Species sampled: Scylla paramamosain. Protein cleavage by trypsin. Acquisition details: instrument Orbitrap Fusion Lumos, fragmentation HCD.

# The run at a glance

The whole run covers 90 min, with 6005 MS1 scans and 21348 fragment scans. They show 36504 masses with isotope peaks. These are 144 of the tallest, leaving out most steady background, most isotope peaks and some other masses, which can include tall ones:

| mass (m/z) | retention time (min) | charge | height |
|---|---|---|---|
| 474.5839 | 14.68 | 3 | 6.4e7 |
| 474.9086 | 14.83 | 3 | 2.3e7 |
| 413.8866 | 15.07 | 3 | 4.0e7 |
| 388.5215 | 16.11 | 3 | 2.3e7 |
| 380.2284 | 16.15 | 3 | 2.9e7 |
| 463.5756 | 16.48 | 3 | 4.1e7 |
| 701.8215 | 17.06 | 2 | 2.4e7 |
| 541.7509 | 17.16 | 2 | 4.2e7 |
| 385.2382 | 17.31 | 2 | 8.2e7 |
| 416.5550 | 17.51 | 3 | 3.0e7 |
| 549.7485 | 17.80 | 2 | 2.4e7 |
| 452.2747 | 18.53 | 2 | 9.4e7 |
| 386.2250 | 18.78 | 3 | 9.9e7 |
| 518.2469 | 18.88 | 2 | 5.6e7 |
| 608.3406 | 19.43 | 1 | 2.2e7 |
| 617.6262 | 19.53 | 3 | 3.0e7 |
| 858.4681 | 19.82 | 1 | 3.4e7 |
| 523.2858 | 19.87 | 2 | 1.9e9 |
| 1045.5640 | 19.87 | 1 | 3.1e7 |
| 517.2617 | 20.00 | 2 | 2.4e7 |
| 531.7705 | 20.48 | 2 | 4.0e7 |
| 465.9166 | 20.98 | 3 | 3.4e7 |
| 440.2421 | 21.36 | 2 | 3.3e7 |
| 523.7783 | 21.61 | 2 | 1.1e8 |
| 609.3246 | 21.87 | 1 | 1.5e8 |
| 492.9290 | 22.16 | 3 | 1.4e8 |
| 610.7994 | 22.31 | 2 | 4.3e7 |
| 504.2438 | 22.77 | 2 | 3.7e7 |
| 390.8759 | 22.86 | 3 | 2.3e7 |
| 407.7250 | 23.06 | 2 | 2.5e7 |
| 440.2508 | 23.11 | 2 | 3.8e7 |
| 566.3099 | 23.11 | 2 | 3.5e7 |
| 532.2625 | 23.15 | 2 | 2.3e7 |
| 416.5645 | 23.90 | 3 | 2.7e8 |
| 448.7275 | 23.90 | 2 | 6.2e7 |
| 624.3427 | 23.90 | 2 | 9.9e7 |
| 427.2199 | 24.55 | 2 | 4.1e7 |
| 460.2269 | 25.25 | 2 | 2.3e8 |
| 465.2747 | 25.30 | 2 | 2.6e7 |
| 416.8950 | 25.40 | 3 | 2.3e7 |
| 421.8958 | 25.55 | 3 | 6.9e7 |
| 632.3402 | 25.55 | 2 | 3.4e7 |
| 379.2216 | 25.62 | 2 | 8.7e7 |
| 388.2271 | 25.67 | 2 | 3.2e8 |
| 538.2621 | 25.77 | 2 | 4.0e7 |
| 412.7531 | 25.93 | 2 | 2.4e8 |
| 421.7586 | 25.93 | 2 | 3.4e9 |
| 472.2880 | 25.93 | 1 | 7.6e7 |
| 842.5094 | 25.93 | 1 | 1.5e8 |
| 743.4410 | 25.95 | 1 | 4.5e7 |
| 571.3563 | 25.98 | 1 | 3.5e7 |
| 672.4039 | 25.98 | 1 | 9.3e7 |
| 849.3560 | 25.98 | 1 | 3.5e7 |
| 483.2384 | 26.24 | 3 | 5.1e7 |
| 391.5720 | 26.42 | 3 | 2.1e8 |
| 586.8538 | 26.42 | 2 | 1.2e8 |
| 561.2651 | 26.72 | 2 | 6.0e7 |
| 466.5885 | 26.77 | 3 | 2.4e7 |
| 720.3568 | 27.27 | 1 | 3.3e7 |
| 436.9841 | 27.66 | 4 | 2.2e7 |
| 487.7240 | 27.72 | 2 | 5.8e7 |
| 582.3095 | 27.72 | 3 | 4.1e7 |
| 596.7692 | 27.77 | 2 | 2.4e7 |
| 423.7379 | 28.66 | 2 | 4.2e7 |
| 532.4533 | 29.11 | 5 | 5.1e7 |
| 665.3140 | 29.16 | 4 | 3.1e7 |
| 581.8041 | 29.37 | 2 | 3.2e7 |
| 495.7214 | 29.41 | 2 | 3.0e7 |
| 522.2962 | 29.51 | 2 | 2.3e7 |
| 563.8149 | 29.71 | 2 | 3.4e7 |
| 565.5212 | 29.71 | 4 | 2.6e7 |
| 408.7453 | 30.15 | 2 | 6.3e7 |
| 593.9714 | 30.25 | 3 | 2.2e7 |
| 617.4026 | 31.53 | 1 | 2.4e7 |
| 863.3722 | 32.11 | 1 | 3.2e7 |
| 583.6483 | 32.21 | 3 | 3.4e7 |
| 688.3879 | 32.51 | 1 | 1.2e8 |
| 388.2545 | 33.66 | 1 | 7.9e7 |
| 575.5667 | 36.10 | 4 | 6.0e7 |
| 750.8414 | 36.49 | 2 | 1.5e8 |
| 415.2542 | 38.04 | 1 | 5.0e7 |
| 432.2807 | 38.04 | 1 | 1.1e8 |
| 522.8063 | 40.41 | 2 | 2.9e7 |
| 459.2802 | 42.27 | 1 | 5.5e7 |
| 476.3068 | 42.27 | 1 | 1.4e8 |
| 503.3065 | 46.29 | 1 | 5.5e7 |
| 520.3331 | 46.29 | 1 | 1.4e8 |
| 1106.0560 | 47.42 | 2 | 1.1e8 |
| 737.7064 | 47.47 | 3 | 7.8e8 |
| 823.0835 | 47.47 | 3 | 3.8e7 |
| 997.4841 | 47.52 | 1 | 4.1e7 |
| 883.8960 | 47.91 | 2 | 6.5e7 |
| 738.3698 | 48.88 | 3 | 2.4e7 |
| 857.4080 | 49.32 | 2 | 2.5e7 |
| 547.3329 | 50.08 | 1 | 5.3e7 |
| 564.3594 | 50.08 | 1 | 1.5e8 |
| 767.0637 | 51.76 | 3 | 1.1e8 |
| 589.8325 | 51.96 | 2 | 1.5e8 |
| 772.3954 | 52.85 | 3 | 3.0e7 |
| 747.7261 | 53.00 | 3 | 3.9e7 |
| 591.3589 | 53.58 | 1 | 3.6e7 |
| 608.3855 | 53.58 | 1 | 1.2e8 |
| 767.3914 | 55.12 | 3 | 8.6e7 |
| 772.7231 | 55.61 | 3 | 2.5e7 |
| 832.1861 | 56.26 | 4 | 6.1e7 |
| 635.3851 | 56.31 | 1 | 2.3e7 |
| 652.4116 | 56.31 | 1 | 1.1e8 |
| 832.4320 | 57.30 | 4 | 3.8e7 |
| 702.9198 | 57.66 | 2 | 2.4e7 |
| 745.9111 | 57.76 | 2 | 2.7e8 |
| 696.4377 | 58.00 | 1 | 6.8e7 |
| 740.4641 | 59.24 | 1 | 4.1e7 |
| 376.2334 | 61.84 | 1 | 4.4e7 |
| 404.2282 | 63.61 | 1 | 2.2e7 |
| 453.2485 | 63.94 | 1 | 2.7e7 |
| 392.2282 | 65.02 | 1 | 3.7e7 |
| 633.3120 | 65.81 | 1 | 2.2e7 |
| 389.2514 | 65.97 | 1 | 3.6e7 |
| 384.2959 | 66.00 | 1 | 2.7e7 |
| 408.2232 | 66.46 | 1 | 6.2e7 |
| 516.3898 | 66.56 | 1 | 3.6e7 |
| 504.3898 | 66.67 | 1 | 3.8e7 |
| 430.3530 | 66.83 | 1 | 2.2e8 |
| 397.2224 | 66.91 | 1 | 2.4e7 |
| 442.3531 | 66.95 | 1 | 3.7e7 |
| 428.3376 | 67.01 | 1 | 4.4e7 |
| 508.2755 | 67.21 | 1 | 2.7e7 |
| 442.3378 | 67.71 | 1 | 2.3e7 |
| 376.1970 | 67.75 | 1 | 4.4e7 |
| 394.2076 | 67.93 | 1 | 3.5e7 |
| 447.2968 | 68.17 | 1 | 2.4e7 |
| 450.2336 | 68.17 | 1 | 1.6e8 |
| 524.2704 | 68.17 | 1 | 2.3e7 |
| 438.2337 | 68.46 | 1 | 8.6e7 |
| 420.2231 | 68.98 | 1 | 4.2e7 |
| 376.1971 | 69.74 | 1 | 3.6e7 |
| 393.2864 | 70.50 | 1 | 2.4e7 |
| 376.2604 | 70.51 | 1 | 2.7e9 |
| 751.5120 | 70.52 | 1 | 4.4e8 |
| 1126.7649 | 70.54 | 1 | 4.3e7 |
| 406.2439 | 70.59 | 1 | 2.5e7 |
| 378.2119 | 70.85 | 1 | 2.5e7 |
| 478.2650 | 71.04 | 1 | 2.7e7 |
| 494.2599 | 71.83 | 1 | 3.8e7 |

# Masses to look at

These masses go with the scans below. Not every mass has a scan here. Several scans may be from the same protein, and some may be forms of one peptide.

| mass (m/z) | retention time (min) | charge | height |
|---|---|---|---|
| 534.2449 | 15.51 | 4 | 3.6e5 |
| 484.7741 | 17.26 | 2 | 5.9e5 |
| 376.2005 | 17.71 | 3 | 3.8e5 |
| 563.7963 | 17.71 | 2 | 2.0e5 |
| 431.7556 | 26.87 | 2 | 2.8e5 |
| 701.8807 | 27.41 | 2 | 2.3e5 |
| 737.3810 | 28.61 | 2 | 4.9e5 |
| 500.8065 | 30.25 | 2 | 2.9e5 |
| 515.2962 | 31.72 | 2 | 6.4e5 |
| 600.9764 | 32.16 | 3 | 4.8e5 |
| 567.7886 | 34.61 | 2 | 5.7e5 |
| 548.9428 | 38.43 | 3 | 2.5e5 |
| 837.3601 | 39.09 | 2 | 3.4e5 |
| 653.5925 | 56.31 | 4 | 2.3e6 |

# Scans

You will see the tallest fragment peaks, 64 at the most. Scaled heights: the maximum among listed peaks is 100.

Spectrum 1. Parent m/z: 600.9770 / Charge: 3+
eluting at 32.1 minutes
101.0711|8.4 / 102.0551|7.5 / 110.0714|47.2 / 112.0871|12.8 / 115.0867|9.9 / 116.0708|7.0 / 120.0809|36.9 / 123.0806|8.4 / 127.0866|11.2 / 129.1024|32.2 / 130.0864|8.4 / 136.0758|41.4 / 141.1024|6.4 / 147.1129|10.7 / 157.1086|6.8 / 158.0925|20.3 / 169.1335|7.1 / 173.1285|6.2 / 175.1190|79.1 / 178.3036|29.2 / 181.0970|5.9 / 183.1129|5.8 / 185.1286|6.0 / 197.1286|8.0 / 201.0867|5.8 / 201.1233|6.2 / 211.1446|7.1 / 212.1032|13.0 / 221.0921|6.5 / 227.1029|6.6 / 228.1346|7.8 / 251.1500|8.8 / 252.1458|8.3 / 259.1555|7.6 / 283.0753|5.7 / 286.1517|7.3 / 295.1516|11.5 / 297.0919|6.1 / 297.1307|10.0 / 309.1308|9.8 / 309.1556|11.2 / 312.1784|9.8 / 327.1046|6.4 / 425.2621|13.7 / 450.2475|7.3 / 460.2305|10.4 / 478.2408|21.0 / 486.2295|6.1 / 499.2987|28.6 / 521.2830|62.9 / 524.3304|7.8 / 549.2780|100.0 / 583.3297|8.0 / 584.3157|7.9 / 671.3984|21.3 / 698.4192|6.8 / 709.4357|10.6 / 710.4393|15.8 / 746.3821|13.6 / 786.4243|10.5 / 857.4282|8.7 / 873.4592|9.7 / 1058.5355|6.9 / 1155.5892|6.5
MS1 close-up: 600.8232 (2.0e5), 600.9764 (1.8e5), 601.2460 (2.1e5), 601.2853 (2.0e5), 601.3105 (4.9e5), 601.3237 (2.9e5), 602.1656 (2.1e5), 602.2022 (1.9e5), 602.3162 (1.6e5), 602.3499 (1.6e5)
Putative peptide: RFSSAPPNASDFVIHR (confidence 99%)
From: 2-oxoglutarate dehydrogenase, mitochondrial (O3P69_000035, A0AAW0UVD4)
Marked peaks: 175.1190 y1 | 312.1784 y2 | 425.2621 y3 | 524.3304 y4 | 671.3984 y5 | 786.4243 y6 | 873.4592 y7 | 1058.5355 y9 | 1155.5892 y10 | 478.2408 b4 | 549.2780 b5 | 857.4282 b8 | 157.1086 y1-H2O | 158.0925 y1-NH3 | 295.1516 y2-NH3 | 460.2305 b4-H2O | 450.2475 a4 | 521.2830 a5 | 212.1032 internal PN | 251.1500 internal IH | 309.1556 internal PPN | 110.0714 imm. H | 112.0871 imm. R-NH3 | 120.0809 imm. F

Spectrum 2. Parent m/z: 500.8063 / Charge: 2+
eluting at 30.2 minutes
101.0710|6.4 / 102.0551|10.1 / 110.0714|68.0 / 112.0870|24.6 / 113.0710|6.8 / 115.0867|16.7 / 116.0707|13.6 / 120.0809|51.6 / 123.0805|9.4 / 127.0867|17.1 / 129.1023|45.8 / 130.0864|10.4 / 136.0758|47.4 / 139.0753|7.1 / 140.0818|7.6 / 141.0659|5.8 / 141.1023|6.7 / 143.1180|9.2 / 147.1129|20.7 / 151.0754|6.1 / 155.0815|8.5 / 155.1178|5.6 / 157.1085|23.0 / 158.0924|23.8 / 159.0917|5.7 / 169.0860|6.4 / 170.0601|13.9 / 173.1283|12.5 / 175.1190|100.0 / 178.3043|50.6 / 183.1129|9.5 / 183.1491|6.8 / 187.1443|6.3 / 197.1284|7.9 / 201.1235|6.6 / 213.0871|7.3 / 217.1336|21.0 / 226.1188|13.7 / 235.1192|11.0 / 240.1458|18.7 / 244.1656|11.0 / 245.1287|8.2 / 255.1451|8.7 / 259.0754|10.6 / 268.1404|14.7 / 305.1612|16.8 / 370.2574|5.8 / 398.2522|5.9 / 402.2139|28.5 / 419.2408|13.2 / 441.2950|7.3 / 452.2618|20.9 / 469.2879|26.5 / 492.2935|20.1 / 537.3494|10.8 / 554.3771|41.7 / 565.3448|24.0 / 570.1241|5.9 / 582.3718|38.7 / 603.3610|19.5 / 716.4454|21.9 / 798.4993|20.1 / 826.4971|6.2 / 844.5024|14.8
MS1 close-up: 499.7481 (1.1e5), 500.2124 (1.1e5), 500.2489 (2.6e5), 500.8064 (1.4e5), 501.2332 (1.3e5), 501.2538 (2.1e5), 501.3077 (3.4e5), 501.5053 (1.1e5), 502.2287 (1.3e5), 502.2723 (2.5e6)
Putative peptide: RQIALPFR (confidence 99%)
From: 2-oxoglutarate dehydrogenase, mitochondrial (O3P69_000035, A0AAW0UVD4)
Marked peaks: 175.1190 y1 | 419.2408 y3 | 603.3610 y5 | 716.4454 y6 | 844.5024 y7 | 398.2522 b3 | 469.2879 b4 | 582.3718 b5 | 826.4971 b7 | 157.1085 y1-H2O | 158.0924 y1-NH3 | 305.1612 y2-NH3 | 402.2139 y3-NH3 | 268.1404 b2-NH3 | 452.2618 b4-NH3 | 565.3448 b5-NH3 | 370.2574 a3 | 441.2950 a4 | 554.3771 a5 | 798.4993 a7 | 492.2935 prec-NH3²⁺ | 101.0710 imm. Q | 112.0870 imm. R-NH3 | 120.0809 imm. F

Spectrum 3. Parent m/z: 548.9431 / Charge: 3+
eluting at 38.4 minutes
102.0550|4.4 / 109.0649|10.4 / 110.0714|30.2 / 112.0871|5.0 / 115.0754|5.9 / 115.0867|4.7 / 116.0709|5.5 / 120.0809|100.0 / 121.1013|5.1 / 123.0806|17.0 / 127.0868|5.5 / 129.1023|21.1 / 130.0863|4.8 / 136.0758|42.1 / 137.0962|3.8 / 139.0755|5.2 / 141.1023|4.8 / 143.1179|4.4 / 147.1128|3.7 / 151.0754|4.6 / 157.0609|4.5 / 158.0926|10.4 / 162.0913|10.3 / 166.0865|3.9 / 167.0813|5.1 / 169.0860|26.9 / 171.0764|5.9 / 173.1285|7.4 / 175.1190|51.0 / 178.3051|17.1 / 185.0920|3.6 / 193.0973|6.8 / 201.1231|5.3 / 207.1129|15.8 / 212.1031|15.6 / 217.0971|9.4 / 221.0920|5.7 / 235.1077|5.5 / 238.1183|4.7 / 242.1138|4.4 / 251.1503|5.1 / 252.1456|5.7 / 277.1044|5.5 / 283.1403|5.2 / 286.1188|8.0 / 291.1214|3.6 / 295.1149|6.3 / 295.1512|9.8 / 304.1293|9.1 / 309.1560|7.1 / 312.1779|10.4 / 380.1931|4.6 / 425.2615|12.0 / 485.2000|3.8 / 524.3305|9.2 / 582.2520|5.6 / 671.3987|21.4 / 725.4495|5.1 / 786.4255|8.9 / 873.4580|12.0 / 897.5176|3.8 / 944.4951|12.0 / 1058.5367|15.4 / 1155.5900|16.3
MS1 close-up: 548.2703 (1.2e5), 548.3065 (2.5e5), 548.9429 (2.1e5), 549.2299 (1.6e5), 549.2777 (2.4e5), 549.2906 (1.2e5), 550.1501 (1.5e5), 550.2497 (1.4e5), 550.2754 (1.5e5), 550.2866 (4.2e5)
Relative to scan 1, the neutral mass is about 156.10 Da lighter. The peaks in common include that scan's y2, y3, y4, y5, y6, y7, y9 and y10.
Putative peptide: FSSAPPNASDFVIHR (confidence 99%)
From: 2-oxoglutarate dehydrogenase, mitochondrial (O3P69_000035, A0AAW0UVD4)
Marked peaks: 175.1190 y1 | 312.1779 y2 | 425.2615 y3 | 524.3305 y4 | 671.3987 y5 | 786.4255 y6 | 873.4580 y7 | 944.4951 y8 | 1058.5367 y9 | 1155.5900 y10 | 235.1077 b2 | 158.0926 y1-NH3 | 295.1512 y2-NH3 | 217.0971 b2-H2O | 304.1293 b3-H2O | 207.1129 a2 | 212.1031 internal PN | 251.1503 internal IH | 283.1403 internal PNA | 309.1560 internal PPN | 380.1931 internal APPN | 485.2000 internal PNASD | 582.2520 internal PPNASD | 110.0714 imm. H | 112.0871 imm. R-NH3 | 120.0809 imm. F

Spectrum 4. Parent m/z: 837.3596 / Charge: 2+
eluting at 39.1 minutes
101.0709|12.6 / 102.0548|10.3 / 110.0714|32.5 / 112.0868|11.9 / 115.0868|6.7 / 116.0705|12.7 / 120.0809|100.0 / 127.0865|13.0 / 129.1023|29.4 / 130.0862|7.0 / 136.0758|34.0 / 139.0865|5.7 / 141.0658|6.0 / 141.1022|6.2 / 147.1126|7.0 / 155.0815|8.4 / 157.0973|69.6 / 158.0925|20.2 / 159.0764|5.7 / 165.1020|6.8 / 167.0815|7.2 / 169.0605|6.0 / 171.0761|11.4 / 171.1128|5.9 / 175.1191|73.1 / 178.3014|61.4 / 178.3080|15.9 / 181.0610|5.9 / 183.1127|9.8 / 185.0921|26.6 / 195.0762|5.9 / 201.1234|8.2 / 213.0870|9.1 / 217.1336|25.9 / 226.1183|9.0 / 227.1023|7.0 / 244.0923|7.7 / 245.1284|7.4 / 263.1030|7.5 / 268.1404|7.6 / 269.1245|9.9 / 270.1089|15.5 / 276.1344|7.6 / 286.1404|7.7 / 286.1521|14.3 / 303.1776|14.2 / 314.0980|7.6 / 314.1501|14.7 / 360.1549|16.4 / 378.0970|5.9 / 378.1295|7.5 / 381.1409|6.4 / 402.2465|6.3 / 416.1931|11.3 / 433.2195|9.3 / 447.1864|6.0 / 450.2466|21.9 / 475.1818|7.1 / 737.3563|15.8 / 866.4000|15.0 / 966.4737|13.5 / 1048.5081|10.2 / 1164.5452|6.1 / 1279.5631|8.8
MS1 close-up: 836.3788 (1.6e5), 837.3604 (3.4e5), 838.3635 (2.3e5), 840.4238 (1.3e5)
Putative peptide: SPFDDM(+15.99)VEGTEFQR (confidence 99%)
From: 2-oxoglutarate dehydrogenase, mitochondrial (O3P69_000035, A0AAW0UVD4)
Marked peaks: 175.1191 y1 | 303.1776 y2 | 450.2466 y3 | 737.3563 y6 | 866.4000 y7 | 185.0921 b2 | 447.1864 b4 | 158.0925 y1-NH3 | 286.1521 y2-NH3 | 433.2195 y3-NH3 | 1048.5081 y9-CH4SO | 167.0815 b2-H2O | 314.1501 b3-H2O | 157.0973 a2 | 141.0658 internal GT-H2O | 159.0764 internal GT | 217.1336 internal PF-CO | 245.1284 internal PF | 263.1030 internal FD | 276.1344 internal FQ | 286.1404 internal VEG | 360.1549 internal PFD | 378.0970 internal DDM(+15.99) | 378.1295 internal FDD | 475.1818 internal PFDD | 101.0709 imm. Q | 102.0548 imm. E | 112.0868 imm. R-NH3 | 120.0809 imm. F

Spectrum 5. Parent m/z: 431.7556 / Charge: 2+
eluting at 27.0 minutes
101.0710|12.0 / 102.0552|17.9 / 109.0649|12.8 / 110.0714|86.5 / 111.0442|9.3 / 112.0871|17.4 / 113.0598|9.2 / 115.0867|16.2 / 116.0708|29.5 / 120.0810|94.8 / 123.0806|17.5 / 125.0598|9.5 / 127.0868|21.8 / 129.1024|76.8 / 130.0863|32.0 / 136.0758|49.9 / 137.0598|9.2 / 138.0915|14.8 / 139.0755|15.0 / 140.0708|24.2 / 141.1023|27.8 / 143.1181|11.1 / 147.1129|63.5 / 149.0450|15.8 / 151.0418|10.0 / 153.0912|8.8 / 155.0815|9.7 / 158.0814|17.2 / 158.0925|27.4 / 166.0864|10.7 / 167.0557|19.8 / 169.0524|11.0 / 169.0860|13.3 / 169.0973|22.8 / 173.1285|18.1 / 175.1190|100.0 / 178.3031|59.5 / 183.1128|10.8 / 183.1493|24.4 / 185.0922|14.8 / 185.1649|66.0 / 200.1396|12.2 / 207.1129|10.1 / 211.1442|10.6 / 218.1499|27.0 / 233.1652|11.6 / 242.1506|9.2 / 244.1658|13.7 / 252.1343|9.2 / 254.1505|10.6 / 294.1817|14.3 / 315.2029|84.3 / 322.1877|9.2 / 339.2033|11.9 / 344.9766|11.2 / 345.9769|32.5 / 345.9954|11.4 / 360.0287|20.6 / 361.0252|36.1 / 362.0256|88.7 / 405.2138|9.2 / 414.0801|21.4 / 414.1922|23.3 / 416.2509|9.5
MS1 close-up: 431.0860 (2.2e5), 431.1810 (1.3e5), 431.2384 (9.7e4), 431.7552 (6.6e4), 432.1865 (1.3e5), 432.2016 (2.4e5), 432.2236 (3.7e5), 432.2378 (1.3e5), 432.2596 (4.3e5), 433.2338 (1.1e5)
Putative peptide: VLFSTPAK (confidence 95%)
From: Alcohol acetyltransferase (O3P69_013383, A0AAW0U008)
Marked peaks: 147.1129 y1 | 218.1499 y2 | 315.2029 y3 | 416.2509 y4 | 129.1024 y1-H2O | 130.0863 y1-NH3 | 200.1396 y2-H2O | 185.1649 a2 | 120.0810 imm. F

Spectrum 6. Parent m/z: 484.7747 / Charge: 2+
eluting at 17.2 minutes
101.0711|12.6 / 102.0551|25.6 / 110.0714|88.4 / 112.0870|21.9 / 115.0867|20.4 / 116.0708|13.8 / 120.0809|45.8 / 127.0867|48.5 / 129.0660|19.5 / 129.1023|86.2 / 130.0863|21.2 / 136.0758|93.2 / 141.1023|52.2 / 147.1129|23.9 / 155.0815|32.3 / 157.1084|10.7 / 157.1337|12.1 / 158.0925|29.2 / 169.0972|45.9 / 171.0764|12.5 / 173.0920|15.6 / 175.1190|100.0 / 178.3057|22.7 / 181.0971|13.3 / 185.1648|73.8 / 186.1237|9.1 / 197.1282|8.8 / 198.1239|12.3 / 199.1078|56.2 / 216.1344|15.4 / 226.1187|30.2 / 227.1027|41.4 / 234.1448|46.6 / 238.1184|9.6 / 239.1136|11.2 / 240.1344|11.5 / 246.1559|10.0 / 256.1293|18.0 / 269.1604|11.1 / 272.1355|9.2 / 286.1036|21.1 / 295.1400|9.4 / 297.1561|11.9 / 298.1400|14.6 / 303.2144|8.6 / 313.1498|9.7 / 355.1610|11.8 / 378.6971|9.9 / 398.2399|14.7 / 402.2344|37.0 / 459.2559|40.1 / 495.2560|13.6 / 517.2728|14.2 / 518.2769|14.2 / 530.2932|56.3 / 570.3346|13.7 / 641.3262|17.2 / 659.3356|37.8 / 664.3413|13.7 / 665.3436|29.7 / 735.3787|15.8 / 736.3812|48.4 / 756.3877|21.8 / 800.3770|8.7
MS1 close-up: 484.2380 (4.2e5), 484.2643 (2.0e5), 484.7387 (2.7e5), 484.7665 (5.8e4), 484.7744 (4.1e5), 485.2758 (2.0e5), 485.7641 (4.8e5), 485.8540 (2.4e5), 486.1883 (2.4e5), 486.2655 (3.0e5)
Putative peptide: VIPEAGPASK (confidence 99%)
From: 2-oxoglutarate dehydrogenase, mitochondrial (O3P69_000035, A0AAW0UVD4)
Marked peaks: 147.1129 y1 | 234.1448 y2 | 402.2344 y4 | 459.2559 y5 | 530.2932 y6 | 659.3356 y7 | 756.3877 y8 | 378.6971 y8²⁺ | 129.1023 y1-H2O | 130.0863 y1-NH3 | 216.1344 y2-H2O | 641.3262 y7-H2O | 185.1648 a2 | 226.1187 internal AGP | 238.1184 internal PAS-H2O | 256.1293 internal PAS | 297.1561 internal AGPA | 298.1400 internal PEA | 313.1498 internal GPAS | 355.1610 internal PEAG | 102.0551 imm. E

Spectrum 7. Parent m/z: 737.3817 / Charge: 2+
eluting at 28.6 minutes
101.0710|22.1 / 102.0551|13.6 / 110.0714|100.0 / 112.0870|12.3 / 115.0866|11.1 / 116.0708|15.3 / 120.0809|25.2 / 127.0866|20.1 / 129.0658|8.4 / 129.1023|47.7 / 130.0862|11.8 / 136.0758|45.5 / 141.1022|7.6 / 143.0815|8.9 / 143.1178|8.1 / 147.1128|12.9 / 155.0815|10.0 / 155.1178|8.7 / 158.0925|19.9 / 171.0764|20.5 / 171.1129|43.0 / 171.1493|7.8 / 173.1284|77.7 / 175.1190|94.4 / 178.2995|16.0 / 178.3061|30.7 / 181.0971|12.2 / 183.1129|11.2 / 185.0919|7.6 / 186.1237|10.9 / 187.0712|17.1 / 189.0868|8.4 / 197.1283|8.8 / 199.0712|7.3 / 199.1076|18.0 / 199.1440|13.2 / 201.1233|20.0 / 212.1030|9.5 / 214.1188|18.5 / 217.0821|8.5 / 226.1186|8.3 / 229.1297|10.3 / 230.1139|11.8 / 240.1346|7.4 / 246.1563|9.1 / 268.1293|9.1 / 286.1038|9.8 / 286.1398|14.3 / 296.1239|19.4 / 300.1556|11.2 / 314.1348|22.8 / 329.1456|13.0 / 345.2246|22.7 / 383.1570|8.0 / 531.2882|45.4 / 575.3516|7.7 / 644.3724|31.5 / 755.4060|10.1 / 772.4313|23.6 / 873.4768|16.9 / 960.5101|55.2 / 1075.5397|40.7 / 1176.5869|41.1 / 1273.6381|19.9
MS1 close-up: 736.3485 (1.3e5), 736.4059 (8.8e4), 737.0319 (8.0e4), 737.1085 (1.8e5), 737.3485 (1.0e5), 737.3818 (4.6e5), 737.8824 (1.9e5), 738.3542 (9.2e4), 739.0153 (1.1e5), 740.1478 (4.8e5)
Putative peptide: TVPTDSTQIGEVAR (confidence 99%)
From: glutamate synthase (NADH) (O3P69_001470, A0AAW0V209)
Marked peaks: 175.1190 y1 | 246.1563 y2 | 345.2246 y3 | 531.2882 y5 | 644.3724 y6 | 772.4313 y7 | 873.4768 y8 | 960.5101 y9 | 1075.5397 y10 | 1176.5869 y11 | 1273.6381 y12 | 201.1233 b2 | 158.0925 y1-NH3 | 229.1297 y2-NH3 | 755.4060 y7-NH3 | 183.1129 b2-H2O | 173.1284 a2 | 143.1178 internal IG-CO | 171.0764 internal ST-H2O | 171.1129 internal IG | 181.0971 internal PT-H2O | 187.0712 internal GE | 189.0868 internal ST | 197.1283 internal VP | 199.0712 internal TD-H2O | 199.1076 internal PT | 212.1030 internal TQ-H2O | 217.0821 internal TD | 230.1139 internal TQ | 268.1293 internal GEV-H2O | 286.1398 internal GEV | 296.1239 internal PTD-H2O | 300.1556 internal IGE | 314.1348 internal PTD | 101.0710 imm. Q | 102.0551 imm. E | 112.0870 imm. R-NH3

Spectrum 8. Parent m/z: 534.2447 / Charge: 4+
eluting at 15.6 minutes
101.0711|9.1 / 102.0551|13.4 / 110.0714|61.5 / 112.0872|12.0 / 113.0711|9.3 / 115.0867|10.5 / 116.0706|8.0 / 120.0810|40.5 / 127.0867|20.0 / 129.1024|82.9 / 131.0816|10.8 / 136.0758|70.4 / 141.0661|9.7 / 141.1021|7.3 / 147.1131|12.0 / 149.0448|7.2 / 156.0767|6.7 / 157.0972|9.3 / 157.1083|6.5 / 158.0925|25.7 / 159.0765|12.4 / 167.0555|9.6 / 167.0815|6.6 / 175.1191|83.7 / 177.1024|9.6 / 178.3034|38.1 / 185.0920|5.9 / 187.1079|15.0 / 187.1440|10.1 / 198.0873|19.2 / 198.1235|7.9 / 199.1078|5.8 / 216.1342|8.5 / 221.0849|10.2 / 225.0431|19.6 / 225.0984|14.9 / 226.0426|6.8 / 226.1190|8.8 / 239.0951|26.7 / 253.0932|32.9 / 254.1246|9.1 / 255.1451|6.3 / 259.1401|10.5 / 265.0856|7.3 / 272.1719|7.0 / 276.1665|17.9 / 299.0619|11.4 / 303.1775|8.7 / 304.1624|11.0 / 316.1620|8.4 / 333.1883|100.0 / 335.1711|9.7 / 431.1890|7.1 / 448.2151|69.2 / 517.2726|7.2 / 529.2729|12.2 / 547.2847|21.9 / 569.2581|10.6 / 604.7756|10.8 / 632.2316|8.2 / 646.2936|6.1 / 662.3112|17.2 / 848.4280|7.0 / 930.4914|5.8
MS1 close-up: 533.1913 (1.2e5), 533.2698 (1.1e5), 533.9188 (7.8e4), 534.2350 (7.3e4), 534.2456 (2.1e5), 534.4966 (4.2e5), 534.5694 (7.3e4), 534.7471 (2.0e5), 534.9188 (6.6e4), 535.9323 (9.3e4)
Putative peptide: ASGFKNVHDHDTYDVDGTR (confidence 90%)
From: Gelsolin-like domain-containing protein (O3P69_013724, A0AAW0SQM4)
Marked peaks: 175.1191 y1 | 276.1665 y2 | 333.1883 y3 | 448.2151 y4 | 547.2847 y5 | 662.3112 y6 | 159.0765 b2 | 604.7756 b11²⁺ | 157.1083 y1-H2O | 158.0925 y1-NH3 | 259.1401 y2-NH3 | 316.1620 y3-NH3 | 431.1890 y4-NH3 | 529.2729 y5-H2O | 141.0661 b2-H2O | 198.0873 b3-H2O | 646.2936 b12-H2O²⁺ | 131.0816 a2 | 225.0984 internal HD-CO | 253.0932 internal HD | 110.0714 imm. H | 112.0872 imm. R-NH3 | 120.0810 imm. F | 136.0758 imm. Y

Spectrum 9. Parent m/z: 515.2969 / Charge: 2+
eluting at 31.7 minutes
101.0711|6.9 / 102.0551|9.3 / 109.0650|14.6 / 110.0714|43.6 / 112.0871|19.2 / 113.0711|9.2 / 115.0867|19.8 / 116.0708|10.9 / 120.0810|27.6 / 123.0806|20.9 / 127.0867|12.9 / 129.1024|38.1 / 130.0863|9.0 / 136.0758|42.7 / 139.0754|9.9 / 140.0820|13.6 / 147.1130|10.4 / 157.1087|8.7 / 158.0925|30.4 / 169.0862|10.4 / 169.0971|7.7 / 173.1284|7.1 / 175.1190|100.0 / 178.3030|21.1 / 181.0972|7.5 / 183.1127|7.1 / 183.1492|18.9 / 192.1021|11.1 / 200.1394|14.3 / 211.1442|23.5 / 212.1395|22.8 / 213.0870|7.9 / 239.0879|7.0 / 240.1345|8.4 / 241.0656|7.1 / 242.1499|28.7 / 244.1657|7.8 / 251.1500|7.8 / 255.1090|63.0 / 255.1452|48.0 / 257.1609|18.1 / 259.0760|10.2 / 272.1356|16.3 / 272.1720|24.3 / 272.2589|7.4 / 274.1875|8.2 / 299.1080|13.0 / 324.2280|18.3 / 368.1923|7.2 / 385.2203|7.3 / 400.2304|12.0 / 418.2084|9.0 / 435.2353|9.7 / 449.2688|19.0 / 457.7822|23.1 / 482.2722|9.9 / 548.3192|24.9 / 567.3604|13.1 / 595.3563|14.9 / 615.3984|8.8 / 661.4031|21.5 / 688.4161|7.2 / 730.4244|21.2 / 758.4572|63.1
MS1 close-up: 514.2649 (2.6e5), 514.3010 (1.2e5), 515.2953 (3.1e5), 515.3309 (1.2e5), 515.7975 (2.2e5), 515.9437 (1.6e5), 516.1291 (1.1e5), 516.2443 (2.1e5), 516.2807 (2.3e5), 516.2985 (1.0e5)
Putative peptide: DRPLLYPR (confidence 99%)
From: Gelsolin-like domain-containing protein (O3P69_013724, A0AAW0SQM4)
Marked peaks: 175.1190 y1 | 272.1720 y2 | 435.2353 y3 | 548.3192 y4 | 661.4031 y5 | 758.4572 y6 | 457.7822 y7²⁺ | 272.1356 b2 | 482.2722 b4 | 595.3563 b5 | 157.1087 y1-H2O | 158.0925 y1-NH3 | 255.1452 y2-NH3 | 418.2084 y3-NH3 | 449.2688 y7-NH3²⁺ | 255.1090 b2-NH3 | 567.3604 a5 | 183.1492 internal PL-CO | 211.1442 internal PL | 324.2280 internal PLL | 112.0871 imm. R-NH3 | 136.0758 imm. Y

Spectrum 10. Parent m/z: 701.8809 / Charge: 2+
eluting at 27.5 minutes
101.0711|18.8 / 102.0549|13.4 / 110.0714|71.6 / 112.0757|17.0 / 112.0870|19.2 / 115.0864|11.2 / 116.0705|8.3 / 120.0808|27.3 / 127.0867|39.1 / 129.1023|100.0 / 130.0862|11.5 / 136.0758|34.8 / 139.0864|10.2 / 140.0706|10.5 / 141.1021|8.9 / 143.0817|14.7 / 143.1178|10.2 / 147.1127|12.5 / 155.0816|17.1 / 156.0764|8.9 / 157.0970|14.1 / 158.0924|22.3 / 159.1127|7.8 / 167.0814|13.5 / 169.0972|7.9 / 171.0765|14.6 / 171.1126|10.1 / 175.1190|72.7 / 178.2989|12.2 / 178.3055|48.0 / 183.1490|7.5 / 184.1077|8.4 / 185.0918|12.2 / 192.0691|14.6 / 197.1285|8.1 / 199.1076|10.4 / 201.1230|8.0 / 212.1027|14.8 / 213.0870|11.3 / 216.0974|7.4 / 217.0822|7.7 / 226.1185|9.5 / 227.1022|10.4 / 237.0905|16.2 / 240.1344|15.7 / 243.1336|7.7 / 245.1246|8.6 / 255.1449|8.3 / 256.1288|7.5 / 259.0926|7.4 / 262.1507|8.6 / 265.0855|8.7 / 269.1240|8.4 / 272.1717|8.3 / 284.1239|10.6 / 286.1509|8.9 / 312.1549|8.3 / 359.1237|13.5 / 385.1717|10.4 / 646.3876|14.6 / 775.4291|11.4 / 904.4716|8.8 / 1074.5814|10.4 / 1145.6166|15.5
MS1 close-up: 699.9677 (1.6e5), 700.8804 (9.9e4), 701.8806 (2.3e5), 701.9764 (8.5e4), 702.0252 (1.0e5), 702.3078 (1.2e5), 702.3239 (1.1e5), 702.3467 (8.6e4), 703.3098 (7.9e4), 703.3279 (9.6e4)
Putative peptide: KEAGLEESIAISR (confidence 99%)
From: 2-oxoglutarate dehydrogenase, mitochondrial (O3P69_000035, A0AAW0UVD4)
Marked peaks: 175.1190 y1 | 262.1507 y2 | 646.3876 y6 | 775.4291 y7 | 904.4716 y8 | 1074.5814 y10 | 1145.6166 y11 | 158.0924 y1-NH3 | 245.1246 y2-NH3 | 240.1344 b2-H2O | 312.1549 b3-NH3 | 102.0549 imm. E | 112.0870 imm. R-NH3

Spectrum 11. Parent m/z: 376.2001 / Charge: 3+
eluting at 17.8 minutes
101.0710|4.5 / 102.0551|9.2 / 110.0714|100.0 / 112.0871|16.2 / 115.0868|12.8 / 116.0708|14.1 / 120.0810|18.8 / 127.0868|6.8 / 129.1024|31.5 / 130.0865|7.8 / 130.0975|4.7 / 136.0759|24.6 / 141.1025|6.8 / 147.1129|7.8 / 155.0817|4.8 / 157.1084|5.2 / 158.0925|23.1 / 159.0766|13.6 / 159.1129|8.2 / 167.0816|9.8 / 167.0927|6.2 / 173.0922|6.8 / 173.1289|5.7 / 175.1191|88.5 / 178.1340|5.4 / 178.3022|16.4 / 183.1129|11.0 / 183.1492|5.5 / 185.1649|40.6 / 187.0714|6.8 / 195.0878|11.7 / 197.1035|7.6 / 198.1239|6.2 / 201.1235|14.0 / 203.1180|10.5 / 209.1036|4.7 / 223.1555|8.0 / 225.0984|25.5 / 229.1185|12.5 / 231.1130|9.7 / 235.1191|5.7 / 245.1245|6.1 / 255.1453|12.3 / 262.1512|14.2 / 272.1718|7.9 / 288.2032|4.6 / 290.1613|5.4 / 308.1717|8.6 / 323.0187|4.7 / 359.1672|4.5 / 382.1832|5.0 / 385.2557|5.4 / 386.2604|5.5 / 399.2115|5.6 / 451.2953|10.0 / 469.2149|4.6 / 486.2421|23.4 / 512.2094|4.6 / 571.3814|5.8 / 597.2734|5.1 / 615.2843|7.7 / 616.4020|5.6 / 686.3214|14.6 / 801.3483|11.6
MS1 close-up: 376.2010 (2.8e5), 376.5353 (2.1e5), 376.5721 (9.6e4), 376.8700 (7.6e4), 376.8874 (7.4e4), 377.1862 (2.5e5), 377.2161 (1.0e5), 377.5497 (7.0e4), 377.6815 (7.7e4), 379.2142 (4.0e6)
Putative peptide: LVLDAESHSR (confidence 99%)
From: Uncharacterized protein (O3P69_015136, A0AAW0T3F9)
Marked peaks: 175.1191 y1 | 262.1512 y2 | 399.2115 y3 | 486.2421 y4 | 615.2843 y5 | 686.3214 y6 | 801.3483 y7 | 157.1084 y1-H2O | 158.0925 y1-NH3 | 245.1245 y2-NH3 | 382.1832 y3-NH3 | 469.2149 y4-NH3 | 597.2734 y5-H2O | 185.1649 a2 | 159.0766 internal DA-CO | 187.0714 internal DA | 197.1035 internal SH-CO | 201.1235 internal LD-CO | 225.0984 internal SH | 229.1185 internal LD | 102.0551 imm. E | 110.0714 imm. H | 112.0871 imm. R-NH3

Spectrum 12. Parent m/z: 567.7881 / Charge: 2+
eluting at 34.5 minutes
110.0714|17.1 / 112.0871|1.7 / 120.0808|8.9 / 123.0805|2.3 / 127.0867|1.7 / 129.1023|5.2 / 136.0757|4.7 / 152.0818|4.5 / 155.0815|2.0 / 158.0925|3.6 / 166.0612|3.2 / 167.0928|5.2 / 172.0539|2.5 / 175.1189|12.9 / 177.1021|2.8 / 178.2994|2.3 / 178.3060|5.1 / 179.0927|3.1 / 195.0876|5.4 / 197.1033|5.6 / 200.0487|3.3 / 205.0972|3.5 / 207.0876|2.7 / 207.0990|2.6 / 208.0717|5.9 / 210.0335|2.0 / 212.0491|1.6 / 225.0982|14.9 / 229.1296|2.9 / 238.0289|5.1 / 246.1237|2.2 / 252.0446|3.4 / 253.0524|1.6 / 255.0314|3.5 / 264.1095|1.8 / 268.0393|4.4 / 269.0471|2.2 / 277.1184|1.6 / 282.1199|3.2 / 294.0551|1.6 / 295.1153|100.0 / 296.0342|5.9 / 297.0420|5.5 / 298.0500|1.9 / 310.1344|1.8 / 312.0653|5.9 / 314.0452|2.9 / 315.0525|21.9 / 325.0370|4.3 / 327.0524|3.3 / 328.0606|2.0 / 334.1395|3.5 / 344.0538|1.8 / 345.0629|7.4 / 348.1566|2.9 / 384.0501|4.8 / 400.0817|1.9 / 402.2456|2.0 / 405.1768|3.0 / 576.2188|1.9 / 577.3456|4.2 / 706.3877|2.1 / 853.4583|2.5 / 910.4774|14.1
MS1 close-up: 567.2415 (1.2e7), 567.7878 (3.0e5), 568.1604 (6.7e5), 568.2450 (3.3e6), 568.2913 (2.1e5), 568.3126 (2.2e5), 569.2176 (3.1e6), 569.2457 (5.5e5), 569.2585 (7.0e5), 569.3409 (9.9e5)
Putative peptide: SHGFEAFLAR (confidence 99%)
From: 2-oxoglutarate dehydrogenase, mitochondrial (O3P69_000035, A0AAW0UVD4)
Marked peaks: 175.1189 y1 | 577.3456 y5 | 706.3877 y6 | 853.4583 y7 | 910.4774 y8 | 225.0982 b2 | 282.1199 b3 | 158.0925 y1-NH3 | 229.1296 y2-NH3 | 207.0876 b2-H2O | 264.1095 b3-H2O | 197.1033 a2 | 334.1395 internal GFE | 348.1566 internal FEA | 405.1768 internal GFEA | 110.0714 imm. H | 112.0871 imm. R-NH3 | 120.0808 imm. F

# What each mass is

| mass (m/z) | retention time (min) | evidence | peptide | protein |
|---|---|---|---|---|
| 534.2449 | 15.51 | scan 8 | ASGFKNVHDHDTYDVDGTR | Gelsolin-like domain-containing protein (A0AAW0SQM4) |
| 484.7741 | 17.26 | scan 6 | VIPEAGPASK | 2-oxoglutarate dehydrogenase, mitochondrial (A0AAW0UVD4) |
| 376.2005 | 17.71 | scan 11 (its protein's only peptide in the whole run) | LVLDAESHSR | Uncharacterized protein (A0AAW0T3F9) (rests on one peptide) |
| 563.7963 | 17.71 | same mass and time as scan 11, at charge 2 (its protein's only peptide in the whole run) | LVLDAESHSR | Uncharacterized protein (A0AAW0T3F9) (rests on one peptide) |
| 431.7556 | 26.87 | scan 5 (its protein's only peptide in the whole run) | VLFSTPAK | Alcohol acetyltransferase (A0AAW0U008) (rests on one peptide) |
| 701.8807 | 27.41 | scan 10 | KEAGLEESIAISR | 2-oxoglutarate dehydrogenase, mitochondrial (A0AAW0UVD4) |
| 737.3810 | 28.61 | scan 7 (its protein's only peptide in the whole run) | TVPTDSTQIGEVAR | glutamate synthase (NADH) (A0AAW0V209) (rests on one peptide) |
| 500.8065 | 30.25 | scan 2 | RQIALPFR | 2-oxoglutarate dehydrogenase, mitochondrial (A0AAW0UVD4) |
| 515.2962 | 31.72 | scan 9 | DRPLLYPR | Gelsolin-like domain-containing protein (A0AAW0SQM4) |
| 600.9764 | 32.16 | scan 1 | RFSSAPPNASDFVIHR | 2-oxoglutarate dehydrogenase, mitochondrial (A0AAW0UVD4) |
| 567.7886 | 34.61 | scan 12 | SHGFEAFLAR | 2-oxoglutarate dehydrogenase, mitochondrial (A0AAW0UVD4) |
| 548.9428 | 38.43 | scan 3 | FSSAPPNASDFVIHR | 2-oxoglutarate dehydrogenase, mitochondrial (A0AAW0UVD4) |
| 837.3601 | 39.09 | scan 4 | SPFDDM(+15.99)VEGTEFQR | 2-oxoglutarate dehydrogenase, mitochondrial (A0AAW0UVD4) |
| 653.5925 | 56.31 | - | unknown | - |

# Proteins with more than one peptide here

- Scans 1, 2, 3, 4, 6, 10 and 12: 7 peptides of 2-oxoglutarate dehydrogenase, mitochondrial (O3P69_000035, A0AAW0UVD4). These scans cover residues 263-272, 618-633, 849-856, 875-898 and 922-934 of its 1073 residues.
- Scans 8 and 9: 2 peptides of Gelsolin-like domain-containing protein (O3P69_013724, A0AAW0SQM4). These scans cover residues 514-532 and 628-635 of its 790 residues.